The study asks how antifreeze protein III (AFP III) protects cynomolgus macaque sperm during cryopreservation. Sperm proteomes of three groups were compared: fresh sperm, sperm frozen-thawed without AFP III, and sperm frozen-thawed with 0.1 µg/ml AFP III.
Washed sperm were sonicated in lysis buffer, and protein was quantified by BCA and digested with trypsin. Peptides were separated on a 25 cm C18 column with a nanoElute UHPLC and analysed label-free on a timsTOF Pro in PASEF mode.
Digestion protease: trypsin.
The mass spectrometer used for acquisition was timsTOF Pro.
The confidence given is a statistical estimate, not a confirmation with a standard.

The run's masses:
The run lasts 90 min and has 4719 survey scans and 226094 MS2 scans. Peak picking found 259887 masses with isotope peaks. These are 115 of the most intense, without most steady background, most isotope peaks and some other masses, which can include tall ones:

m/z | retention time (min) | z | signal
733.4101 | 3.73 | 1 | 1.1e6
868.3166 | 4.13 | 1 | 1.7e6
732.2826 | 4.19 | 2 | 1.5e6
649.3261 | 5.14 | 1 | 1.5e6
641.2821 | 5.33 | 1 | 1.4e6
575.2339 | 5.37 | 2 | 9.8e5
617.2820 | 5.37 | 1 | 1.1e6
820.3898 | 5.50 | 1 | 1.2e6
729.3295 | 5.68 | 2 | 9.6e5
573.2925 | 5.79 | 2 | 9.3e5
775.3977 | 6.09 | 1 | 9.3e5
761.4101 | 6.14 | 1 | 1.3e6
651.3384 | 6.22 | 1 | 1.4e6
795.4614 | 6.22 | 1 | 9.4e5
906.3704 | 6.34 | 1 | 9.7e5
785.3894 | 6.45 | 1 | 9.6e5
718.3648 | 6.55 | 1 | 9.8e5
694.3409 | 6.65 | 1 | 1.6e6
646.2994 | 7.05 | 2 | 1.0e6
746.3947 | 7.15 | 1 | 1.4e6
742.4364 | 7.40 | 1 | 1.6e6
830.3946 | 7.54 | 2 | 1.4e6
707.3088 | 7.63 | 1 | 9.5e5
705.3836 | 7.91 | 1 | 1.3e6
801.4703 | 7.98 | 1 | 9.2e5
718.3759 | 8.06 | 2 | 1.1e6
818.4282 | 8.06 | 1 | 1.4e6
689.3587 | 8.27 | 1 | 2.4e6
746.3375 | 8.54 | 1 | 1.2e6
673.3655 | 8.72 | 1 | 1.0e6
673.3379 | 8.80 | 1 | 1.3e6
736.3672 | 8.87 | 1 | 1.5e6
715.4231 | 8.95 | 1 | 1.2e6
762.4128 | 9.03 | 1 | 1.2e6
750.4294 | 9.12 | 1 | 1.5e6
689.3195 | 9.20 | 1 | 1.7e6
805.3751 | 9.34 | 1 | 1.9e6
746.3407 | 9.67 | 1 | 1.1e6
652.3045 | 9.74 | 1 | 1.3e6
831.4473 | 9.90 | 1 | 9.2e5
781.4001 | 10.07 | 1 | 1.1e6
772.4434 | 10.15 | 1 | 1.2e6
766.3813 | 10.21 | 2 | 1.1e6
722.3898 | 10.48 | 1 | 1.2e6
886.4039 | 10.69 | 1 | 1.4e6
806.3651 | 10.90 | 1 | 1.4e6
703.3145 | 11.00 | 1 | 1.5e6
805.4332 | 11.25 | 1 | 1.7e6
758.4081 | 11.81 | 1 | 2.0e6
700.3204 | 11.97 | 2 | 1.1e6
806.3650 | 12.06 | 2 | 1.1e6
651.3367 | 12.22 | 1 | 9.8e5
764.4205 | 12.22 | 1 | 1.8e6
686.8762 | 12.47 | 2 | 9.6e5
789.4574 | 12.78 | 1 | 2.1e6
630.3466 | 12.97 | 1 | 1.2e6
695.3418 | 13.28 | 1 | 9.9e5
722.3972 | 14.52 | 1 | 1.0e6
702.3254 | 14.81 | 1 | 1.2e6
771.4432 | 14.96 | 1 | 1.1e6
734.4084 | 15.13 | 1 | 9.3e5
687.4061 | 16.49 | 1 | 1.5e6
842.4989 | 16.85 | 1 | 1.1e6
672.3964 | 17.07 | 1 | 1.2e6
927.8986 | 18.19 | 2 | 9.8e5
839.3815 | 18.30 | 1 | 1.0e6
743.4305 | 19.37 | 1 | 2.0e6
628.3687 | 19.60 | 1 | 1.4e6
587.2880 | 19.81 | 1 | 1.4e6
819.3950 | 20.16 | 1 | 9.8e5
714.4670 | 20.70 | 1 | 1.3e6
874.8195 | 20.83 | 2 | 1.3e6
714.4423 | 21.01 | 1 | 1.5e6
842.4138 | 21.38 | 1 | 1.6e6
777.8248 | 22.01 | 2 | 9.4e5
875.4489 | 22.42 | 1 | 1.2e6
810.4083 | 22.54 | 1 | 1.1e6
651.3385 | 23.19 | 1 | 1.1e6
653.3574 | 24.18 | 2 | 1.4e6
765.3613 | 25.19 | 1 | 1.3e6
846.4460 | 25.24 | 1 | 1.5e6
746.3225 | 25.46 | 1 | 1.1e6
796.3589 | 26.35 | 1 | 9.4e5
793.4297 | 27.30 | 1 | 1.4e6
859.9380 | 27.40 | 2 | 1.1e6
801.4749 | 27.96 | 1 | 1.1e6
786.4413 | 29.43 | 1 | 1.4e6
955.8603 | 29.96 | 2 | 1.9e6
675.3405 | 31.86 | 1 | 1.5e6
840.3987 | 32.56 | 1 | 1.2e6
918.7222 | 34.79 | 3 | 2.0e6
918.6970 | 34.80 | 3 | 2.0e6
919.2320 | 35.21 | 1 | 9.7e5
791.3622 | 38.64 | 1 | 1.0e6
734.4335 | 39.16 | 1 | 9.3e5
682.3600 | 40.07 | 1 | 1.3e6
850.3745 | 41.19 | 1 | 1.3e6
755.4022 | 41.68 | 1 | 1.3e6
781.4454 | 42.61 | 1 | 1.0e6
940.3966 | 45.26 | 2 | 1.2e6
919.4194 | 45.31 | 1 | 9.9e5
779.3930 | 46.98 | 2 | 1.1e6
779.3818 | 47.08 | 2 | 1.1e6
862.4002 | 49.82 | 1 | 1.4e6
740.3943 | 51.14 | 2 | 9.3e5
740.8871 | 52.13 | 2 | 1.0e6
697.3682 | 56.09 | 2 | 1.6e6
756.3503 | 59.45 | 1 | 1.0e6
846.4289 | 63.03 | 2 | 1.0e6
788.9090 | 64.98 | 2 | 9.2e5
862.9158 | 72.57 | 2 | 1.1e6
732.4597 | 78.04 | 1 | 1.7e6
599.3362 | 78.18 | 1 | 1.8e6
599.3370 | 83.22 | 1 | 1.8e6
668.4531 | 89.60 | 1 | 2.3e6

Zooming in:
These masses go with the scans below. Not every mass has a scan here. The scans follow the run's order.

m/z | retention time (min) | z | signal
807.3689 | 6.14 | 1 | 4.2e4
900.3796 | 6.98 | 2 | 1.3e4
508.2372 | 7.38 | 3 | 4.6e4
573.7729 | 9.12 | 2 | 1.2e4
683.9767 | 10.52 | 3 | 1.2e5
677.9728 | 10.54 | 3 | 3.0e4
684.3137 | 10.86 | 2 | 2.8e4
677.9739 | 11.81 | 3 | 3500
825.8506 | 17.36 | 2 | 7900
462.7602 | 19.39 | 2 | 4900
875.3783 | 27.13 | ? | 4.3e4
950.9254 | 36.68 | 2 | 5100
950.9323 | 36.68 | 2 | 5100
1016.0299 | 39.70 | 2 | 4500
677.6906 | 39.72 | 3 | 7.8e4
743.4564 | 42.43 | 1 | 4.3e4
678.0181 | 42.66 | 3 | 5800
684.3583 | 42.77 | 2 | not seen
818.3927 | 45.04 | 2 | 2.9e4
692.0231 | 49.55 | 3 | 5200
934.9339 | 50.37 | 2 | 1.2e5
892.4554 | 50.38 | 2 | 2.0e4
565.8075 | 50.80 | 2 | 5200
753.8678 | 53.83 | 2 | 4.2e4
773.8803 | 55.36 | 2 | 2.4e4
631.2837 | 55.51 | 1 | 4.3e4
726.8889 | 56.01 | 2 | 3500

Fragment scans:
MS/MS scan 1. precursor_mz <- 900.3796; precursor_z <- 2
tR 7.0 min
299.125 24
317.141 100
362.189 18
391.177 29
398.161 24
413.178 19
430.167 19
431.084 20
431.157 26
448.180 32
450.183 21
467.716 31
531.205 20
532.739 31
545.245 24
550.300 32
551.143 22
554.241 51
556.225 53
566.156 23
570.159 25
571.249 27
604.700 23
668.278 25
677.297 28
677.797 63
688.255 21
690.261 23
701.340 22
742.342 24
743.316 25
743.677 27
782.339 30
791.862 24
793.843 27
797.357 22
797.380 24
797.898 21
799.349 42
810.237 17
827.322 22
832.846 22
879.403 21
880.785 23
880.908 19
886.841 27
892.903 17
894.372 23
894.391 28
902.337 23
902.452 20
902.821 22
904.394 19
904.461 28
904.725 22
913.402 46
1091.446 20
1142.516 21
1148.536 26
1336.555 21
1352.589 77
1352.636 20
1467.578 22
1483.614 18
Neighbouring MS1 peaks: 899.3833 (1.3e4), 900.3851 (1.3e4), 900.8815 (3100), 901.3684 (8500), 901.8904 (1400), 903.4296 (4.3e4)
Labelled peaks: 299.125 b3-H2O, 317.141 b3, 391.177 y3, 430.167 b4-H2O, 431.157 b4-NH3, 448.180 b4, 554.241 y4, 556.225 int. PNTQD, 571.249 y9++, 668.278 y11-NH3++, 797.357 y6, 827.322 b14++, 894.372 y7-H2O, 1352.589 y11, 1483.614 y12
ID: SQTMPNTQDKDYEDK
ID confidence: confident, 99%

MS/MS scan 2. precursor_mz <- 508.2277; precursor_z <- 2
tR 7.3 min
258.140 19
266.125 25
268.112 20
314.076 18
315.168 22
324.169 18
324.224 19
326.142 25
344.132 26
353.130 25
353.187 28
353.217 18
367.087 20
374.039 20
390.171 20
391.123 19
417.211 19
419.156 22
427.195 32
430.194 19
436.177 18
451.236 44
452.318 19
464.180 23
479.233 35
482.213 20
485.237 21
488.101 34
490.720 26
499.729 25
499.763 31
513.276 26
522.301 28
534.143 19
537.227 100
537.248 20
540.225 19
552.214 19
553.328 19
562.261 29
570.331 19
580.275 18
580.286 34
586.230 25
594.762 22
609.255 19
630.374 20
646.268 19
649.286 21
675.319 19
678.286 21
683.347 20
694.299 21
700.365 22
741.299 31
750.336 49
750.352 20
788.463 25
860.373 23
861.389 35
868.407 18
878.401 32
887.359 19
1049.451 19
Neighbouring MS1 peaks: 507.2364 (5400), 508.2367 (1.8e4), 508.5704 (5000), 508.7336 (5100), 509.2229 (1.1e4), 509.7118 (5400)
Labelled peaks: 258.140 y2-H2O, 266.125 b2, 315.168 int. NVT, 419.156 y3-NH3, 479.233 b4, 499.729 precursor-NH3++, 537.227 y4, 580.286 b5, 750.352 y6, 861.389 y7-NH3, 878.401 y7
ID: HQNVTC[Carbamidomethyl]EK
ID confidence: fairly confident, 90%

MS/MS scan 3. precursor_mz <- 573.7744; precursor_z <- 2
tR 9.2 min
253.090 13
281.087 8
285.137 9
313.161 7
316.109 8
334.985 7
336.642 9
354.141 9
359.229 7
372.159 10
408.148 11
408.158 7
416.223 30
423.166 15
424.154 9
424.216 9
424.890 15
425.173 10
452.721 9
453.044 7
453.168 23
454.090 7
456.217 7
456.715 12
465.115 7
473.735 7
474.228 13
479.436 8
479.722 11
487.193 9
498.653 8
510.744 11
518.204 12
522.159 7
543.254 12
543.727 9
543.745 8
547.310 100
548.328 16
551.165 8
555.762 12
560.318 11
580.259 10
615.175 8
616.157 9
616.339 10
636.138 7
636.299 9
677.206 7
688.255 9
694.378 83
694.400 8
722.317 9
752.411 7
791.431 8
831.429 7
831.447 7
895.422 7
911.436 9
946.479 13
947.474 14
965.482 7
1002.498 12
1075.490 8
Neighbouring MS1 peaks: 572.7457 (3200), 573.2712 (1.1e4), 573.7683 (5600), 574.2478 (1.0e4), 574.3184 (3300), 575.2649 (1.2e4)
Labelled peaks: 316.109 b3, 359.229 y3, 372.159 int. HFS, 416.223 y7++, 425.173 a4, 453.168 b4, 473.735 y8++, 547.310 y5, 694.378 y6, 831.447 y7, 946.479 y8, 947.474 y8 isotope, 1075.490 y9
ID: AEDHFSTAIR
ID confidence: fairly confident, 90%

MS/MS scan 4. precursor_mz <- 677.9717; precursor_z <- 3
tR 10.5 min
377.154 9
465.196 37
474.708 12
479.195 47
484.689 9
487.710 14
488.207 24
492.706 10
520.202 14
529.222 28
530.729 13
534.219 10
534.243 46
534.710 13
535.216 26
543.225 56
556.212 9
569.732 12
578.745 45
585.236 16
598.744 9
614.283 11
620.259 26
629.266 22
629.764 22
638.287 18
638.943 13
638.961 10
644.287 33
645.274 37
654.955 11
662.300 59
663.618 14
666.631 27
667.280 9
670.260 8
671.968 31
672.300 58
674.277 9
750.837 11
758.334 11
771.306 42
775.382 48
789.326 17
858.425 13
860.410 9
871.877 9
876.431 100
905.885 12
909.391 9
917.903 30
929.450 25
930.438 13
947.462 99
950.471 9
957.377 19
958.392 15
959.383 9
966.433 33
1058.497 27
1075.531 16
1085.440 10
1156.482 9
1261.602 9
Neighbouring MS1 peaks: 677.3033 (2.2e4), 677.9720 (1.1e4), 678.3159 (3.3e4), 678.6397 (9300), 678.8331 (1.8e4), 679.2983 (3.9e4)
Labelled peaks: 377.154 b7-H2O++, 479.195 b8++, 520.202 b5, 534.219 b9-H2O++, 534.243 y5, 534.710 b9-NH3++, 543.225 b9++, 569.732 b10-H2O++, 578.745 b10++, 620.259 b11-H2O++, 629.266 b11++, 629.764 b11++ isotope, 644.287 y6-H2O, 645.274 y6-NH3, 662.300 y6, 671.968 precursor-H2O+++, 672.300 precursor-NH3+++, 771.306 b7, 775.382 y7, 858.425 y8-H2O, 876.431 y8, 905.885 b16-H2O++, 917.903 y16-NH3++, 929.450 y9-H2O, 930.438 y9-NH3, 947.462 y9, 957.377 b8, 966.433 y17-NH3++, 1058.497 y10-NH3, 1075.531 y10, 1085.440 b9, 1156.482 b10, 1261.602 y11
ID: T[Dehydrated]PSDHHNWQATLQNESGK
ID confidence: doubtful, 15%
Alternative assignments: TPS[Dehydrated]DHHNWQATLQNESGK - doubtful, 10%; TPSD[Dehydrated]HHNWQATLQNESGK - doubtful, 10%
These differ only in where the modification sits.

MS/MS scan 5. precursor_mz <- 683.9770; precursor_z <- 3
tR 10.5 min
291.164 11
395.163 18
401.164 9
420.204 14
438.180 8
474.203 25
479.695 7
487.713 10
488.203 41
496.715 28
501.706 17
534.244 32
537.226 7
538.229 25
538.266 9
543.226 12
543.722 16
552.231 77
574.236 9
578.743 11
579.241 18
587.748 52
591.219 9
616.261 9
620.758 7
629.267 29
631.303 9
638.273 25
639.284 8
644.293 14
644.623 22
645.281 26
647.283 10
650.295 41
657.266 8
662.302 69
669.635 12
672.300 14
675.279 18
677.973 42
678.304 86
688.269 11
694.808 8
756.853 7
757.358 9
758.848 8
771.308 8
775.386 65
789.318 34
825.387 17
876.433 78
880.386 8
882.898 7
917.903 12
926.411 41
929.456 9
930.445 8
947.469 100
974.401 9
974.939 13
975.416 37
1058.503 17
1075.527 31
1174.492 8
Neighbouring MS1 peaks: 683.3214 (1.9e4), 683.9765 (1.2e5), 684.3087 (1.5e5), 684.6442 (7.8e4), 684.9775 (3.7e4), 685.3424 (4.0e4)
Labelled peaks: 291.164 y3, 395.163 b7++, 401.164 b4, 420.204 y4, 479.695 b8-NH3++, 488.203 b8++, 534.244 y5, 538.266 y10++, 543.226 b9-H2O++, 543.722 b9-NH3++, 552.231 b9++, 578.743 b10-H2O++, 579.241 b10-NH3++, 587.748 b10++, 629.267 b11-H2O++, 631.303 y11++, 638.273 b11++, 644.293 y6-H2O, 645.281 y6-NH3, 647.283 a6, 650.295 y17+++, 657.266 b6-H2O, 662.302 y6, 675.279 b6, 677.973 precursor-H2O+++, 678.304 precursor-NH3+++, 688.269 int. PSDHHN, 694.808 b12++, 756.853 y13++, 757.358 y13++ isotope, 758.848 b13++, 771.308 b7-H2O, 775.386 y7, 789.318 b7, 825.387 y14++, 876.433 y8, 880.386 b15++, 882.898 y15++, 917.903 y16-NH3++, 926.411 y16++, 929.456 y9-H2O, 930.445 y9-NH3, 947.469 y9, 974.939 y17++, 1058.503 y10-NH3, 1075.527 y10, 1174.492 b10
ID: TPSDHHNWQATLQNESGK
ID confidence: confident, 99%

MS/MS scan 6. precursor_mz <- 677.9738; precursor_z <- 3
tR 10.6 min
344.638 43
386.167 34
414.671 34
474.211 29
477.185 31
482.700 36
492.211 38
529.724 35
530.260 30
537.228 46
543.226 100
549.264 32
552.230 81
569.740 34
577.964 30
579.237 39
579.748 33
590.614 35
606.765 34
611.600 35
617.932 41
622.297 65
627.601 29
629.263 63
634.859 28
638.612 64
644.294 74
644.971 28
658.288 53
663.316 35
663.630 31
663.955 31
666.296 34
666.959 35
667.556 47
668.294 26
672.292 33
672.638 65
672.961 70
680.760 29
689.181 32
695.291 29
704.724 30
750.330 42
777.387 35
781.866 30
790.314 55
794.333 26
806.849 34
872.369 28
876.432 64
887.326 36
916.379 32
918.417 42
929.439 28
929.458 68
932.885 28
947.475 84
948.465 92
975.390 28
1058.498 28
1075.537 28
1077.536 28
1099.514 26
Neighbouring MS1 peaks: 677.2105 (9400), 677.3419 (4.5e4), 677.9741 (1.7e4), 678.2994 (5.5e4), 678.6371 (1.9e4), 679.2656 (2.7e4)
Labelled peaks: none
ID: no peptide assigned

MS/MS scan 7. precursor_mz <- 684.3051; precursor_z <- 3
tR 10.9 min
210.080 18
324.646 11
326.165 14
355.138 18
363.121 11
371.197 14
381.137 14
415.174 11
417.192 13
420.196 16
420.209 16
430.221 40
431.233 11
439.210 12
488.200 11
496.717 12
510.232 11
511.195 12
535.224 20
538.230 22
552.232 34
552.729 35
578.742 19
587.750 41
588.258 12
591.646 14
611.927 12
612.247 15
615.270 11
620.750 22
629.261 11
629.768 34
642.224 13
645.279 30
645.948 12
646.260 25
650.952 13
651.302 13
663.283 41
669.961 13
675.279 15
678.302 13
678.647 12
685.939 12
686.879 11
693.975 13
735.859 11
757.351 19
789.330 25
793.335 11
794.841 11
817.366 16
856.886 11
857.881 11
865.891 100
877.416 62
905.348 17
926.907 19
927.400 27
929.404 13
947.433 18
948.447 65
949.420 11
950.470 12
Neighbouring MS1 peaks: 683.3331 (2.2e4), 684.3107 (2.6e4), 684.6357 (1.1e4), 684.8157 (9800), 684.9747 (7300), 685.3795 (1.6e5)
Compared with scan 5, the neutral mass is about 0.98 Da heavier. The peaks in common include that scan's b6, b7, b8++, b9++, b10++ and y4. Shifted by that mass, divided by the ion's charge: scan 5's y5 to 535.224, y6 to 663.283, y8 to 877.416, y9 to 948.447, y13++ to 757.351.
Labelled peaks: 420.209 y4, 439.210 y8++, 488.200 b8++, 535.224 y5, 538.230 b5, 552.232 b9++, 552.729 b9++ isotope, 578.742 b10-H2O++, 587.750 b10++, 629.261 b11-H2O++, 629.768 b11-NH3++, 645.279 y6-H2O, 646.260 y6-NH3, 663.283 y6, 675.279 b6, 678.302 precursor-H2O+++, 678.647 precursor-NH3+++, 757.351 y13++, 789.330 b7, 817.366 y14-NH3++, 877.416 y8, 926.907 y16++, 927.400 y16++ isotope, 948.447 y9
ID: TPSDHHNWQATLQN[Deamidated]ESGK
ID confidence: fairly confident, 95%

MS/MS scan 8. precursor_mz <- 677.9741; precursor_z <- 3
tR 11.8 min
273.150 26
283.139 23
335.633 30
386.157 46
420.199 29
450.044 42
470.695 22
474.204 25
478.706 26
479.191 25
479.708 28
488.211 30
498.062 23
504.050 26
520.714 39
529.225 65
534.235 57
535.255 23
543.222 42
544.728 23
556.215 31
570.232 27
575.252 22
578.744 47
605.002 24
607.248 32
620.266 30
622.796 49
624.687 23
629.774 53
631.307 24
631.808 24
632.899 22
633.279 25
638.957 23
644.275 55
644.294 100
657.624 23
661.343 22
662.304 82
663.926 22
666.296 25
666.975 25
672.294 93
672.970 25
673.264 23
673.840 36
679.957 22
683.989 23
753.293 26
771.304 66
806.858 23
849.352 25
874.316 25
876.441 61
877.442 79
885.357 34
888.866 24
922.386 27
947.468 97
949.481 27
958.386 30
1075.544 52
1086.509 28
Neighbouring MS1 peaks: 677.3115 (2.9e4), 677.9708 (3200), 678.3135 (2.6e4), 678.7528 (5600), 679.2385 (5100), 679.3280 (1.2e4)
Labelled peaks: 273.150 y3-H2O, 386.157 b7++, 420.199 y4, 479.191 b8++, 543.222 b9++, 570.232 b10-NH3++, 578.744 b10++, 620.266 b11-H2O++, 622.796 y11-NH3++, 631.307 y11++, 631.808 y11++ isotope, 644.294 y6-H2O, 662.304 y6, 672.294 precursor-NH3+++, 753.293 b7-H2O, 771.304 b7, 806.858 b14++, 876.441 y8, 947.468 y9
ID: T[Dehydrated]PSDHHNWQATLQNESGK
ID confidence: doubtful, 15%
Alternative assignments: TPS[Dehydrated]DHHNWQATLQNESGK - doubtful, 10%; TPSD[Dehydrated]HHNWQATLQNESGK - doubtful, 10%
These differ only in where the modification sits.

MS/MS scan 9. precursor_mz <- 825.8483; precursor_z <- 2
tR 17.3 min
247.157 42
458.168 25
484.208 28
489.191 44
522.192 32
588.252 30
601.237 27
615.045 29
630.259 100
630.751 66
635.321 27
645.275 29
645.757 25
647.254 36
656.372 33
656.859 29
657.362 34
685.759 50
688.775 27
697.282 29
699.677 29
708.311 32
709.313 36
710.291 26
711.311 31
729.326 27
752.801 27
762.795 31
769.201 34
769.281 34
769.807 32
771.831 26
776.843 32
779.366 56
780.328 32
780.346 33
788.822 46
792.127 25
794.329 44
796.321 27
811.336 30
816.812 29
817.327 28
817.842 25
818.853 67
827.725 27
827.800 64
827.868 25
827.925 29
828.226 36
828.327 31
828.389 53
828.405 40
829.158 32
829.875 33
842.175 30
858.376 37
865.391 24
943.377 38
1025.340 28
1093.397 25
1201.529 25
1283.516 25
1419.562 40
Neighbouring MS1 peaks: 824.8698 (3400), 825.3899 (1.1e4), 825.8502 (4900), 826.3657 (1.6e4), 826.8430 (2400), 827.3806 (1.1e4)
Labelled peaks: 588.252 y5, 630.259 y10++, 647.254 b10-NH3++, 708.311 b5, 752.801 b12++, 817.327 precursor-NH3++, 828.327 y7-H2O, 943.377 y8
ID: LYDC[Carbamidomethyl]RPEESC[Carbamidomethyl]HGK
ID confidence: tentative, 45%

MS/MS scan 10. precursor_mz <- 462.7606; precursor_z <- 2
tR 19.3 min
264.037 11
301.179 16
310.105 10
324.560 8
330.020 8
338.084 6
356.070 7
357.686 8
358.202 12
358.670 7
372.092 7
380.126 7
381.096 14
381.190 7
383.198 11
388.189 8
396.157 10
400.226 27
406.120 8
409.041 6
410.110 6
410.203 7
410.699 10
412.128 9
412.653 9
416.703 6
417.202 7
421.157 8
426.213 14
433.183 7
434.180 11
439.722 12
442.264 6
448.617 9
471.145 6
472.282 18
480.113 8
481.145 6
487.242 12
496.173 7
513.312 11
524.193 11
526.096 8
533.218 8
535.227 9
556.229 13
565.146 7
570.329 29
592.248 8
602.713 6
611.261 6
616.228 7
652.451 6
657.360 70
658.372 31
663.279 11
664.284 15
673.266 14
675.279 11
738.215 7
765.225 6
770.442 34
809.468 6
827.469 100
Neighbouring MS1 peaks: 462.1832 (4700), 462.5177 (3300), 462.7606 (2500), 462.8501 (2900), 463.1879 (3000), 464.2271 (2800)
Labelled peaks: 383.198 y3-NH3, 400.226 y3, 513.312 y4, 570.329 y5, 657.360 y6, 770.442 y7, 827.469 y8
ID: PGLSGLPQR
ID confidence: confident, 99%

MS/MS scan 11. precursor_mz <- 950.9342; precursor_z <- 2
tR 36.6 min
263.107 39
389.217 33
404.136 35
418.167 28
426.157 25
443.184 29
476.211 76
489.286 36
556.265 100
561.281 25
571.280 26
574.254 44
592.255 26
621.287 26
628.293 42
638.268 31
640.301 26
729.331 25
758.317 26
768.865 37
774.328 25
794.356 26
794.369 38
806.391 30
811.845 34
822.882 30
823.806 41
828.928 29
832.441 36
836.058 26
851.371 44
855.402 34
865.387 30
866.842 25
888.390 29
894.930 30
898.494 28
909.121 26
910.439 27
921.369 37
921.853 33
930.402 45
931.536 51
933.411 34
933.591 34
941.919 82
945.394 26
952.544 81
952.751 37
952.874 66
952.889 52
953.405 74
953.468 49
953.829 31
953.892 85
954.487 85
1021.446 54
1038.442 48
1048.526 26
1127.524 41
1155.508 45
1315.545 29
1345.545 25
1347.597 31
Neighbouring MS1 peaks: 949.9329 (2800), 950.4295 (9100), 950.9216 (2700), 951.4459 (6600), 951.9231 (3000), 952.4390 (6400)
Labelled peaks: 426.157 b5-NH3, 443.184 b5, 556.265 b6, 574.254 y5-H2O, 592.255 y5, 774.328 b7, 806.391 y7, 941.919 precursor-H2O++, 1038.442 b9, 1127.524 y10
ID: DAAGQLW[Dioxidation]YTGLTNSDTR
ID confidence: tentative, 40%

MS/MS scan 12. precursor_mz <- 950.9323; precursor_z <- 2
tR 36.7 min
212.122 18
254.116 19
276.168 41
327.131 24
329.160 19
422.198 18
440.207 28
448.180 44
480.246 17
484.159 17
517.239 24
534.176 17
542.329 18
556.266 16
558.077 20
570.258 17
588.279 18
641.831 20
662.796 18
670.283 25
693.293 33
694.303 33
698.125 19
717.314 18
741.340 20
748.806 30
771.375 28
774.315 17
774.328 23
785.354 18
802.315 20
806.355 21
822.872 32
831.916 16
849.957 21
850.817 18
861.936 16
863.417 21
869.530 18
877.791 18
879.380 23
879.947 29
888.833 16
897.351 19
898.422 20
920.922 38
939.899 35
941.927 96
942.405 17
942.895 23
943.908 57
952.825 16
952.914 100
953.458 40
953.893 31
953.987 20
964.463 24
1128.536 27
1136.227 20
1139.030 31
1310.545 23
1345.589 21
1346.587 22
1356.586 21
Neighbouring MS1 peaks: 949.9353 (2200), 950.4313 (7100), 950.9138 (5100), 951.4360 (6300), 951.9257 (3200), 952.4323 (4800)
Labelled peaks: 276.168 y2, 556.266 b6, 774.328 b7, 785.354 y13-NH3++, 863.417 y8, 941.927 precursor-H2O++, 942.405 precursor-NH3++, 964.463 y9, 1345.589 y11, 1346.587 y11 isotope
ID: DAAGQLW[Dioxidation]YTGLTNSDTR
ID confidence: doubtful, 25%

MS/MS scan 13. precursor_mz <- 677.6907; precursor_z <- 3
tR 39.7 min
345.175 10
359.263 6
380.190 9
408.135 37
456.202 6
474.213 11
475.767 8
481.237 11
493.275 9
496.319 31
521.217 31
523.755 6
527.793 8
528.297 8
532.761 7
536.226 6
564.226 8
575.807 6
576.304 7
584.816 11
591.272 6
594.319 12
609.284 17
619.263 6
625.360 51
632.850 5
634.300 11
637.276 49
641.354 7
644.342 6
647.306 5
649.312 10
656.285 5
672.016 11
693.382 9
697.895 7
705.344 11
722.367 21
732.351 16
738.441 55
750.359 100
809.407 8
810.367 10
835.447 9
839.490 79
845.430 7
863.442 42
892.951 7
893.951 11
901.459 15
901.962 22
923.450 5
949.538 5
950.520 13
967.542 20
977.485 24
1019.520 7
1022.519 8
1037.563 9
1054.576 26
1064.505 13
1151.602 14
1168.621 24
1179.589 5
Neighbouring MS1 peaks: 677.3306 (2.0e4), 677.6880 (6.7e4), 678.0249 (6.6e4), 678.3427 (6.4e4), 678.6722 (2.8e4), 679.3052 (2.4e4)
Labelled peaks: 345.175 b3, 359.263 y3, 380.190 int. IEH, 408.135 int. DEY, 456.202 b4-H2O, 474.213 b4, 475.767 y8-NH3++, 481.237 int. TIEH, 493.275 int. IEHI, 496.319 y4, 521.217 int. DEYL, 523.755 b9-H2O++, 527.793 y9++, 528.297 y9++ isotope, 532.761 b9++, 536.226 int. KDEY, 575.807 y10-H2O++, 576.304 y10-NH3++, 584.816 y10++, 609.284 a5, 619.263 b5-H2O, 625.360 y5, 637.276 b5, 641.354 y11++, 672.016 precursor-NH3+++, 697.895 y12++, 722.367 a6, 732.351 b6-H2O, 738.441 y6, 750.359 b6, 835.447 a7, 839.490 y7, 845.430 b7-H2O, 863.442 b7, 892.951 y15-NH3++, 901.459 y15++, 901.962 y15++ isotope, 949.538 y8-H2O, 950.520 y8-NH3, 967.542 y8, 977.485 b8, 1054.576 y9, 1064.505 b9, 1151.602 y10-NH3, 1168.621 y10
ID: TKDEYLINSQTIEHIVK
ID confidence: confident, 99%

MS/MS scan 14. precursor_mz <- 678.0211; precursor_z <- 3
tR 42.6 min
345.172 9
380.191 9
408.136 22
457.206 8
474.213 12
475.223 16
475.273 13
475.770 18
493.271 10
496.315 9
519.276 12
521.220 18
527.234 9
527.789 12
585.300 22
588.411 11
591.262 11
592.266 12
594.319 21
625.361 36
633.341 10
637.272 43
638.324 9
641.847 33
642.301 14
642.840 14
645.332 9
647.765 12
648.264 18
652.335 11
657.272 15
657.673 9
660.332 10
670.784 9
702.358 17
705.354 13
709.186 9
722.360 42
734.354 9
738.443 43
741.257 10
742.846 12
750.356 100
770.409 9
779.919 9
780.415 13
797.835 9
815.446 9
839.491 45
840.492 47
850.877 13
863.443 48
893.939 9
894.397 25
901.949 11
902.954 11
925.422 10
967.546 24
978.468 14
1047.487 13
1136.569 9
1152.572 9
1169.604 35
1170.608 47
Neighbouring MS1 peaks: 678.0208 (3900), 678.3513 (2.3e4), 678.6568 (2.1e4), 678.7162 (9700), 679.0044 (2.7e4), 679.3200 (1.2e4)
Compared with scan 13, the neutral mass is about 0.99 Da heavier. Recurring here: that scan's b6, b7, y4, y5, y6, y7, y8 and y9++. Moved by the same mass, divided by the ion's charge: scan 13's b8 to 978.468, y10 to 1169.604, y10++ to 585.300, y11++ to 641.847, y15++ to 901.949.
Labelled peaks: 345.172 b3, 380.191 int. IEH, 408.136 int. DEY, 474.213 b4, 475.273 y8-H2O++, 475.770 y8-NH3++, 493.271 int. IEHI, 496.315 y4, 519.276 y9-NH3++, 521.220 int. DEYL, 527.789 y9++, 585.300 y10++, 625.361 y5, 633.341 y11-NH3++, 637.272 b5, 641.847 y11++, 722.360 a6, 738.443 y6, 750.356 b6, 779.919 y13++, 780.415 y13++ isotope, 839.491 y7, 840.492 y7 isotope, 863.443 b7, 893.939 b15++, 901.949 y15++, 967.546 y8, 978.468 b8, 1047.487 b9-H2O, 1152.572 y10-NH3, 1169.604 y10, 1170.608 y10 isotope
ID: TKDEYLIN[Deamidated]SQTIEHIVK
ID confidence: confident, 99%

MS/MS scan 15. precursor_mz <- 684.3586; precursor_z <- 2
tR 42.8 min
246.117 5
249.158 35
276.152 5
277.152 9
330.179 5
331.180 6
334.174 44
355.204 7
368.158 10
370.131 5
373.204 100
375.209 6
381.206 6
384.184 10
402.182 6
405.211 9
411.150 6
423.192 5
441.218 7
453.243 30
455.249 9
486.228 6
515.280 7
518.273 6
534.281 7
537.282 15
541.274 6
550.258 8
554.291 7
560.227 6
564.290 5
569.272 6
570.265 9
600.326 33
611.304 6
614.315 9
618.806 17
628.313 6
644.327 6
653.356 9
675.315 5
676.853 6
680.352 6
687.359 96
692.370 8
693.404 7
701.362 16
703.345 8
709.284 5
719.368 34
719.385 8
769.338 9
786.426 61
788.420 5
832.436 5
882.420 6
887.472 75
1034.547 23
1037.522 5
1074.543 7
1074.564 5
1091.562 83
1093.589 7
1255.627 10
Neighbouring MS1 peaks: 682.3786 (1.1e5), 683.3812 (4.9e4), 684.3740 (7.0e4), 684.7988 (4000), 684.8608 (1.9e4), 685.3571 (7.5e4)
Labelled peaks: 249.158 a2, 276.152 y2, 277.152 b2, 334.174 b3, 368.158 int. YGF, 373.204 y3, 405.211 int. GFTV, 537.282 y10-H2O++, 600.326 y5, 618.806 y11-H2O++, 687.359 y6, 786.426 y7, 882.420 b8, 887.472 y8, 1034.547 y9, 1074.543 y10-NH3, 1074.564 b10-H2O, 1091.562 y10
ID: LYGFTVSNIPEK
ID confidence: confident, 99%

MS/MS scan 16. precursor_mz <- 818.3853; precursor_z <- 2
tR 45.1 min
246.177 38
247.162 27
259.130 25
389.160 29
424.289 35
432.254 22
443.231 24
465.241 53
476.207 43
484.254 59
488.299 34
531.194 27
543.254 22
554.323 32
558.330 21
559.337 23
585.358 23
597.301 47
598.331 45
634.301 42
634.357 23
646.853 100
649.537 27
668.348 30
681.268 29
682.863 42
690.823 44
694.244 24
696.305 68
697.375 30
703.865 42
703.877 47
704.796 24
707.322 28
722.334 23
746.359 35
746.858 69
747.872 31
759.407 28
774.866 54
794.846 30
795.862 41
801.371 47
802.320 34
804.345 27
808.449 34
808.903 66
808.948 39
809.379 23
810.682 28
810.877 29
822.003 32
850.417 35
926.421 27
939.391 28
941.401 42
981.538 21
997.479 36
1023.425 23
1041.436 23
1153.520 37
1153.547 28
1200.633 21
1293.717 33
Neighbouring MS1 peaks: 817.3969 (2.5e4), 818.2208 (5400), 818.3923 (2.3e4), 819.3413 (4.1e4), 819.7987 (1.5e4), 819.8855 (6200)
Labelled peaks: 465.241 b5-H2O, 476.207 y4, 697.375 b7, 722.334 b13-H2O++, 746.359 y12++, 774.866 y13++, 809.379 precursor-H2O++, 939.391 y7, 1153.520 y9
ID: SGPQLLTHYYDDAR
ID confidence: tentative, 60%

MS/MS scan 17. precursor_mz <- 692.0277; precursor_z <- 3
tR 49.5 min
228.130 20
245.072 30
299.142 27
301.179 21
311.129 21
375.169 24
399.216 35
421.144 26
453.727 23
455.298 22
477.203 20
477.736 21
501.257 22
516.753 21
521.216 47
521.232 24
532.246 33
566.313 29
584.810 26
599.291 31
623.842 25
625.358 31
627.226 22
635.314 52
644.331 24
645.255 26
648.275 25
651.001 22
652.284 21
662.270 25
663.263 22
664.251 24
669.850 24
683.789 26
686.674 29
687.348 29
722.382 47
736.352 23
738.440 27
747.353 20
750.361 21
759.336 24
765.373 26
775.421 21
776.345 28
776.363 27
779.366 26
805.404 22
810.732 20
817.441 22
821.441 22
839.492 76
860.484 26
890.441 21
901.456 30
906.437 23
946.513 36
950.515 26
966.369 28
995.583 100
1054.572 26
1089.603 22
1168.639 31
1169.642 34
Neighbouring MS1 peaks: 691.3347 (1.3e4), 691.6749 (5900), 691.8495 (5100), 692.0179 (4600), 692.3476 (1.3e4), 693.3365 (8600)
Labelled peaks: 453.727 b7++, 521.216 int. DEYL, 584.810 y10++, 625.358 y5, 662.270 b5-H2O, 738.440 y6, 776.345 b6-NH3, 839.492 y7, 901.456 y15++, 906.437 b15-NH3++, 950.515 y8-NH3, 1054.572 y9
ID: TK[Carbamyl]DEYLINSQTIEHIVK
ID confidence: doubtful, 35%

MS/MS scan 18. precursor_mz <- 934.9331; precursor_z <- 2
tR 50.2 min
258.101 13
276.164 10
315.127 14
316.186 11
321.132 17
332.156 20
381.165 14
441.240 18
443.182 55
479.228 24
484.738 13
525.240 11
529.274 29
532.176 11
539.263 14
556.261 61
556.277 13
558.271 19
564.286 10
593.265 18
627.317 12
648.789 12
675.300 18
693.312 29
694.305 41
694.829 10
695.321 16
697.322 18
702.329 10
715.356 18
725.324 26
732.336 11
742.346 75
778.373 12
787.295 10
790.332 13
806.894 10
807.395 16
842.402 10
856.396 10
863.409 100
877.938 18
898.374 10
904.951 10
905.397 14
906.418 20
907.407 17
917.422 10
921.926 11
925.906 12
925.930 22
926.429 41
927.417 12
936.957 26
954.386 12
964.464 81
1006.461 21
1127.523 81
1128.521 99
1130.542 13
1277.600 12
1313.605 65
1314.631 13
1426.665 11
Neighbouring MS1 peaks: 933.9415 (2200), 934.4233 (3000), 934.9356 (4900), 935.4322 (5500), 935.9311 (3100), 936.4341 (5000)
Labelled peaks: 258.101 b3, 276.164 y2, 315.127 b4, 443.182 b5, 556.277 b6, 648.789 y11-NH3++, 675.300 y6-H2O, 693.312 y6, 725.324 b7-NH3, 742.346 b7, 863.409 y8, 905.397 b8, 925.930 precursor-H2O++, 926.429 precursor-NH3++, 964.464 y9, 1006.461 b9, 1127.523 y10, 1128.521 y10 isotope, 1277.600 b12, 1313.605 y11, 1426.665 y12
ID: DAAGQLWYTGLTNSDTR
ID confidence: confident, 99%

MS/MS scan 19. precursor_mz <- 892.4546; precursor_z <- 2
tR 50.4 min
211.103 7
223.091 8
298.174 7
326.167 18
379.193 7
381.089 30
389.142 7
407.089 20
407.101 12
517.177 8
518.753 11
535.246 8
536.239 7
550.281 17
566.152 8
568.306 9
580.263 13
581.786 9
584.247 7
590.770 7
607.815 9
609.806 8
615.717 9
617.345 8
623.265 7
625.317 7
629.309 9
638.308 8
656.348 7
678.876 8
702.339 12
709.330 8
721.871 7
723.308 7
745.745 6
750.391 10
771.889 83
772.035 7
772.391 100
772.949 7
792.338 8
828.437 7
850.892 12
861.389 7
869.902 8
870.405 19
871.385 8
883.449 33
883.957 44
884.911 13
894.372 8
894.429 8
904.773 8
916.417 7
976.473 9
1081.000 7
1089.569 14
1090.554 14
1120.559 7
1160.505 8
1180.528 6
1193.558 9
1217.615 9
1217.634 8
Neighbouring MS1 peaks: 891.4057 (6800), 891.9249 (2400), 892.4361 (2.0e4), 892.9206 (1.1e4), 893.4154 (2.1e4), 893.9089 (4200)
Labelled peaks: 326.167 int. PEV, 517.177 int. EEEE, 550.281 b5-NH3, 617.345 y5, 771.889 y13++, 772.391 y13++ isotope, 828.437 y14++, 883.449 precursor-H2O++, 883.957 precursor-NH3++, 976.473 y8, 1089.569 y9, 1217.634 y10
ID: QLPEVQLTEEEEVIK
ID confidence: fairly confident, 90%

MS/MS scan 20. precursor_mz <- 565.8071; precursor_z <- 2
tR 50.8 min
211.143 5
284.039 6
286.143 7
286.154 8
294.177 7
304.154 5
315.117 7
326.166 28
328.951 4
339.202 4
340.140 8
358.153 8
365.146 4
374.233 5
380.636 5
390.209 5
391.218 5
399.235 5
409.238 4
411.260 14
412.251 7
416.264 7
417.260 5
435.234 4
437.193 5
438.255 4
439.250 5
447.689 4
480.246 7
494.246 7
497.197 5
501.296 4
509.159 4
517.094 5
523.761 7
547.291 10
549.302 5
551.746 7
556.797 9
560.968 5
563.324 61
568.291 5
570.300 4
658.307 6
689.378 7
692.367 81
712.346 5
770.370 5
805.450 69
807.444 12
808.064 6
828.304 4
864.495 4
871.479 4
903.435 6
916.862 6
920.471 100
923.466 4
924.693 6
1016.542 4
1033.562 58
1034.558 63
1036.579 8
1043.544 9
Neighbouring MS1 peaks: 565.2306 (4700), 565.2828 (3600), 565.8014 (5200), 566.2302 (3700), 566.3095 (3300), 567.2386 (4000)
Labelled peaks: 211.143 b2, 286.143 y2-NH3, 326.166 b3, 399.235 y3-NH3, 416.264 y3, 439.250 b4, 556.797 precursor-H2O++, 563.324 y4, 568.291 b5, 692.367 y5, 805.450 y6, 903.435 y7-NH3, 920.471 y7, 1016.542 y8-NH3, 1033.562 y8, 1034.558 y8 isotope
ID: PLDIEFLQR
ID confidence: leaning, 80%
Alternative assignments: PLDLEFLQR - doubtful, 20%
Leucine and isoleucine cannot be told apart here.

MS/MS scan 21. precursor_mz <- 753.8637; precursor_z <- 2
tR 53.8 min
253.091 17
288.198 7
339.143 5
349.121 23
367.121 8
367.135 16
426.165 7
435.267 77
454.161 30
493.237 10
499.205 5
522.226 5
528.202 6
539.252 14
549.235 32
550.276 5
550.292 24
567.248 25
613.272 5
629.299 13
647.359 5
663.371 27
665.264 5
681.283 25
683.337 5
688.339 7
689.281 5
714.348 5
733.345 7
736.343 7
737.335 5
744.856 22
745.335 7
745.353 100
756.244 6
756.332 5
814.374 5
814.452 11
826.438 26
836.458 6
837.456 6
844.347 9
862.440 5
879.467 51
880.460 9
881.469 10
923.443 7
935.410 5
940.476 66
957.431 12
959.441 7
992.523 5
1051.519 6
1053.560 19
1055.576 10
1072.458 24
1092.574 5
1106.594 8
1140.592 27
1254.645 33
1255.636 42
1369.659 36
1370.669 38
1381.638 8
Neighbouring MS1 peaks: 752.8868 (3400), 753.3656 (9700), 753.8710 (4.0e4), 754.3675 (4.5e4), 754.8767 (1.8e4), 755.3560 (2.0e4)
Labelled peaks: 253.091 b2, 288.198 y2, 349.121 b3-H2O, 367.135 b3, 426.165 a4, 435.267 y3, 454.161 b4, 539.252 a5, 549.235 b5-H2O, 550.292 y4, 567.248 b5, 663.371 y5, 681.283 b6, 744.856 precursor-H2O++, 745.353 precursor-NH3++, 826.438 y6, 844.347 b7, 923.443 y7-NH3, 940.476 y7, 957.431 b8, 1053.560 y8, 1072.458 b9, 1140.592 y9, 1254.645 y10, 1369.659 y11, 1370.669 y11 isotope
ID: HDNSINYLDFLR
ID confidence: confident, 99%

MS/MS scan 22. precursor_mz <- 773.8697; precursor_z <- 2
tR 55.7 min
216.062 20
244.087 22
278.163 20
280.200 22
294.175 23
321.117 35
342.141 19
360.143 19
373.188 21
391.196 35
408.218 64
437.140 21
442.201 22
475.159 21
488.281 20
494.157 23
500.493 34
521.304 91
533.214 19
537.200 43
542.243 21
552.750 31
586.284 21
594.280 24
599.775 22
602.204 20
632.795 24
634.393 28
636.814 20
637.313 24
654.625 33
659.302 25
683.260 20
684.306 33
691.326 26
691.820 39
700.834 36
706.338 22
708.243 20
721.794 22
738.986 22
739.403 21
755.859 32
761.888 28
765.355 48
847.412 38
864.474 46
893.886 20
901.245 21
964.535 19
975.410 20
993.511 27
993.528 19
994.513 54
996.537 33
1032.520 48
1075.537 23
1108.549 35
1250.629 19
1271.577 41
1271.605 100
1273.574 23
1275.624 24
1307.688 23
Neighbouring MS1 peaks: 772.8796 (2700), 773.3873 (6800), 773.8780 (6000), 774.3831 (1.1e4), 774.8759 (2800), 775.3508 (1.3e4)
Labelled peaks: 294.175 y2, 391.196 y3-NH3, 408.218 y3, 475.159 int. DEET, 488.281 int. LLNF, 521.304 y4, 537.200 b4-NH3, 634.393 y5, 683.260 b5, 691.326 y11-H2O++, 691.820 y11-NH3++, 765.355 precursor-NH3++, 864.474 y7, 993.528 y8, 1108.549 y9, 1271.605 y10
ID: FQYDEETLLNFK
ID confidence: confident, 99%

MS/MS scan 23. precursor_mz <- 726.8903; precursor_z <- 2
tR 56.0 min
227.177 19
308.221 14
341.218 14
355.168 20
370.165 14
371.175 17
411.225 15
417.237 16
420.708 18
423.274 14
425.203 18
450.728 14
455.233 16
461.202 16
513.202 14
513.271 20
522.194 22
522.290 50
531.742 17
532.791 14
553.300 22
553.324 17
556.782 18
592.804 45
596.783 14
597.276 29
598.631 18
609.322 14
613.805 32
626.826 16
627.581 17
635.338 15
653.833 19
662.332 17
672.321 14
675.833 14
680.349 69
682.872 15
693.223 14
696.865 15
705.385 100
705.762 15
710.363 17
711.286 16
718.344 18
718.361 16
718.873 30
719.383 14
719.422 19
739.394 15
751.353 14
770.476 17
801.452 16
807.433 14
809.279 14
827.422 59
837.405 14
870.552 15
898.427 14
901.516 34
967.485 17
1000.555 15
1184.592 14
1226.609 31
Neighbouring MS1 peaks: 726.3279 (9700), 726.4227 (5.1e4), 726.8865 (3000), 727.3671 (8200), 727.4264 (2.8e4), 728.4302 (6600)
Labelled peaks: 227.177 b2, 341.218 b3, 513.271 int. LNNK[Carbamyl], 522.290 y4, 556.782 y9++, 609.322 y5, 613.805 y10++, 653.833 b11++, 680.349 y6, 827.422 y7, 1226.609 y10
ID: LLNNK[Carbamyl]FASFIDK
ID confidence: fairly confident, 90%

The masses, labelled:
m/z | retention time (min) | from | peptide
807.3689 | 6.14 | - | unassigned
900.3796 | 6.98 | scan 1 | SQTMPNTQDKDYEDK
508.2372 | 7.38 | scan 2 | HQNVTC[Carbamidomethyl]EK
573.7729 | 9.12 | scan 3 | AEDHFSTAIR
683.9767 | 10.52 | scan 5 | TPSDHHNWQATLQNESGK
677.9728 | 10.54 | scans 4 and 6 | T[Dehydrated]PSDHHNWQATLQNESGK (only a guess)
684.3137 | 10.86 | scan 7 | TPSDHHNWQATLQN[Deamidated]ESGK
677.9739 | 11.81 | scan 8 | T[Dehydrated]PSDHHNWQATLQNESGK (only a guess)
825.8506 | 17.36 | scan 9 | LYDC[Carbamidomethyl]RPEESC[Carbamidomethyl]HGK (only a guess)
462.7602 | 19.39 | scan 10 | PGLSGLPQR
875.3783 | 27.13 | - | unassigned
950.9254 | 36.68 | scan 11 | DAAGQLW[Dioxidation]YTGLTNSDTR (only a guess)
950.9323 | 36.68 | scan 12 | DAAGQLW[Dioxidation]YTGLTNSDTR (only a guess)
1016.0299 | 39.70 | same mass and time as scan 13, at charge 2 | TKDEYLINSQTIEHIVK
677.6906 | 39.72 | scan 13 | TKDEYLINSQTIEHIVK
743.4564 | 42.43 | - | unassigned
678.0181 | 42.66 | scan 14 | TKDEYLIN[Deamidated]SQTIEHIVK
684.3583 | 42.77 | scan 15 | LYGFTVSNIPEK
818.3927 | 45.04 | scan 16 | SGPQLLTHYYDDAR (uncertain)
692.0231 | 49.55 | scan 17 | TK[Carbamyl]DEYLINSQTIEHIVK (only a guess)
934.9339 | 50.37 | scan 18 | DAAGQLWYTGLTNSDTR
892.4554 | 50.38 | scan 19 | QLPEVQLTEEEEVIK
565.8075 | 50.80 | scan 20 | PLDIEFLQR (I or L uncertain)
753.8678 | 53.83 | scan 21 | HDNSINYLDFLR
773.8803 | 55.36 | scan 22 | FQYDEETLLNFK
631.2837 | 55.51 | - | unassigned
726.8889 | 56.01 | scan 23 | LLNNK[Carbamyl]FASFIDK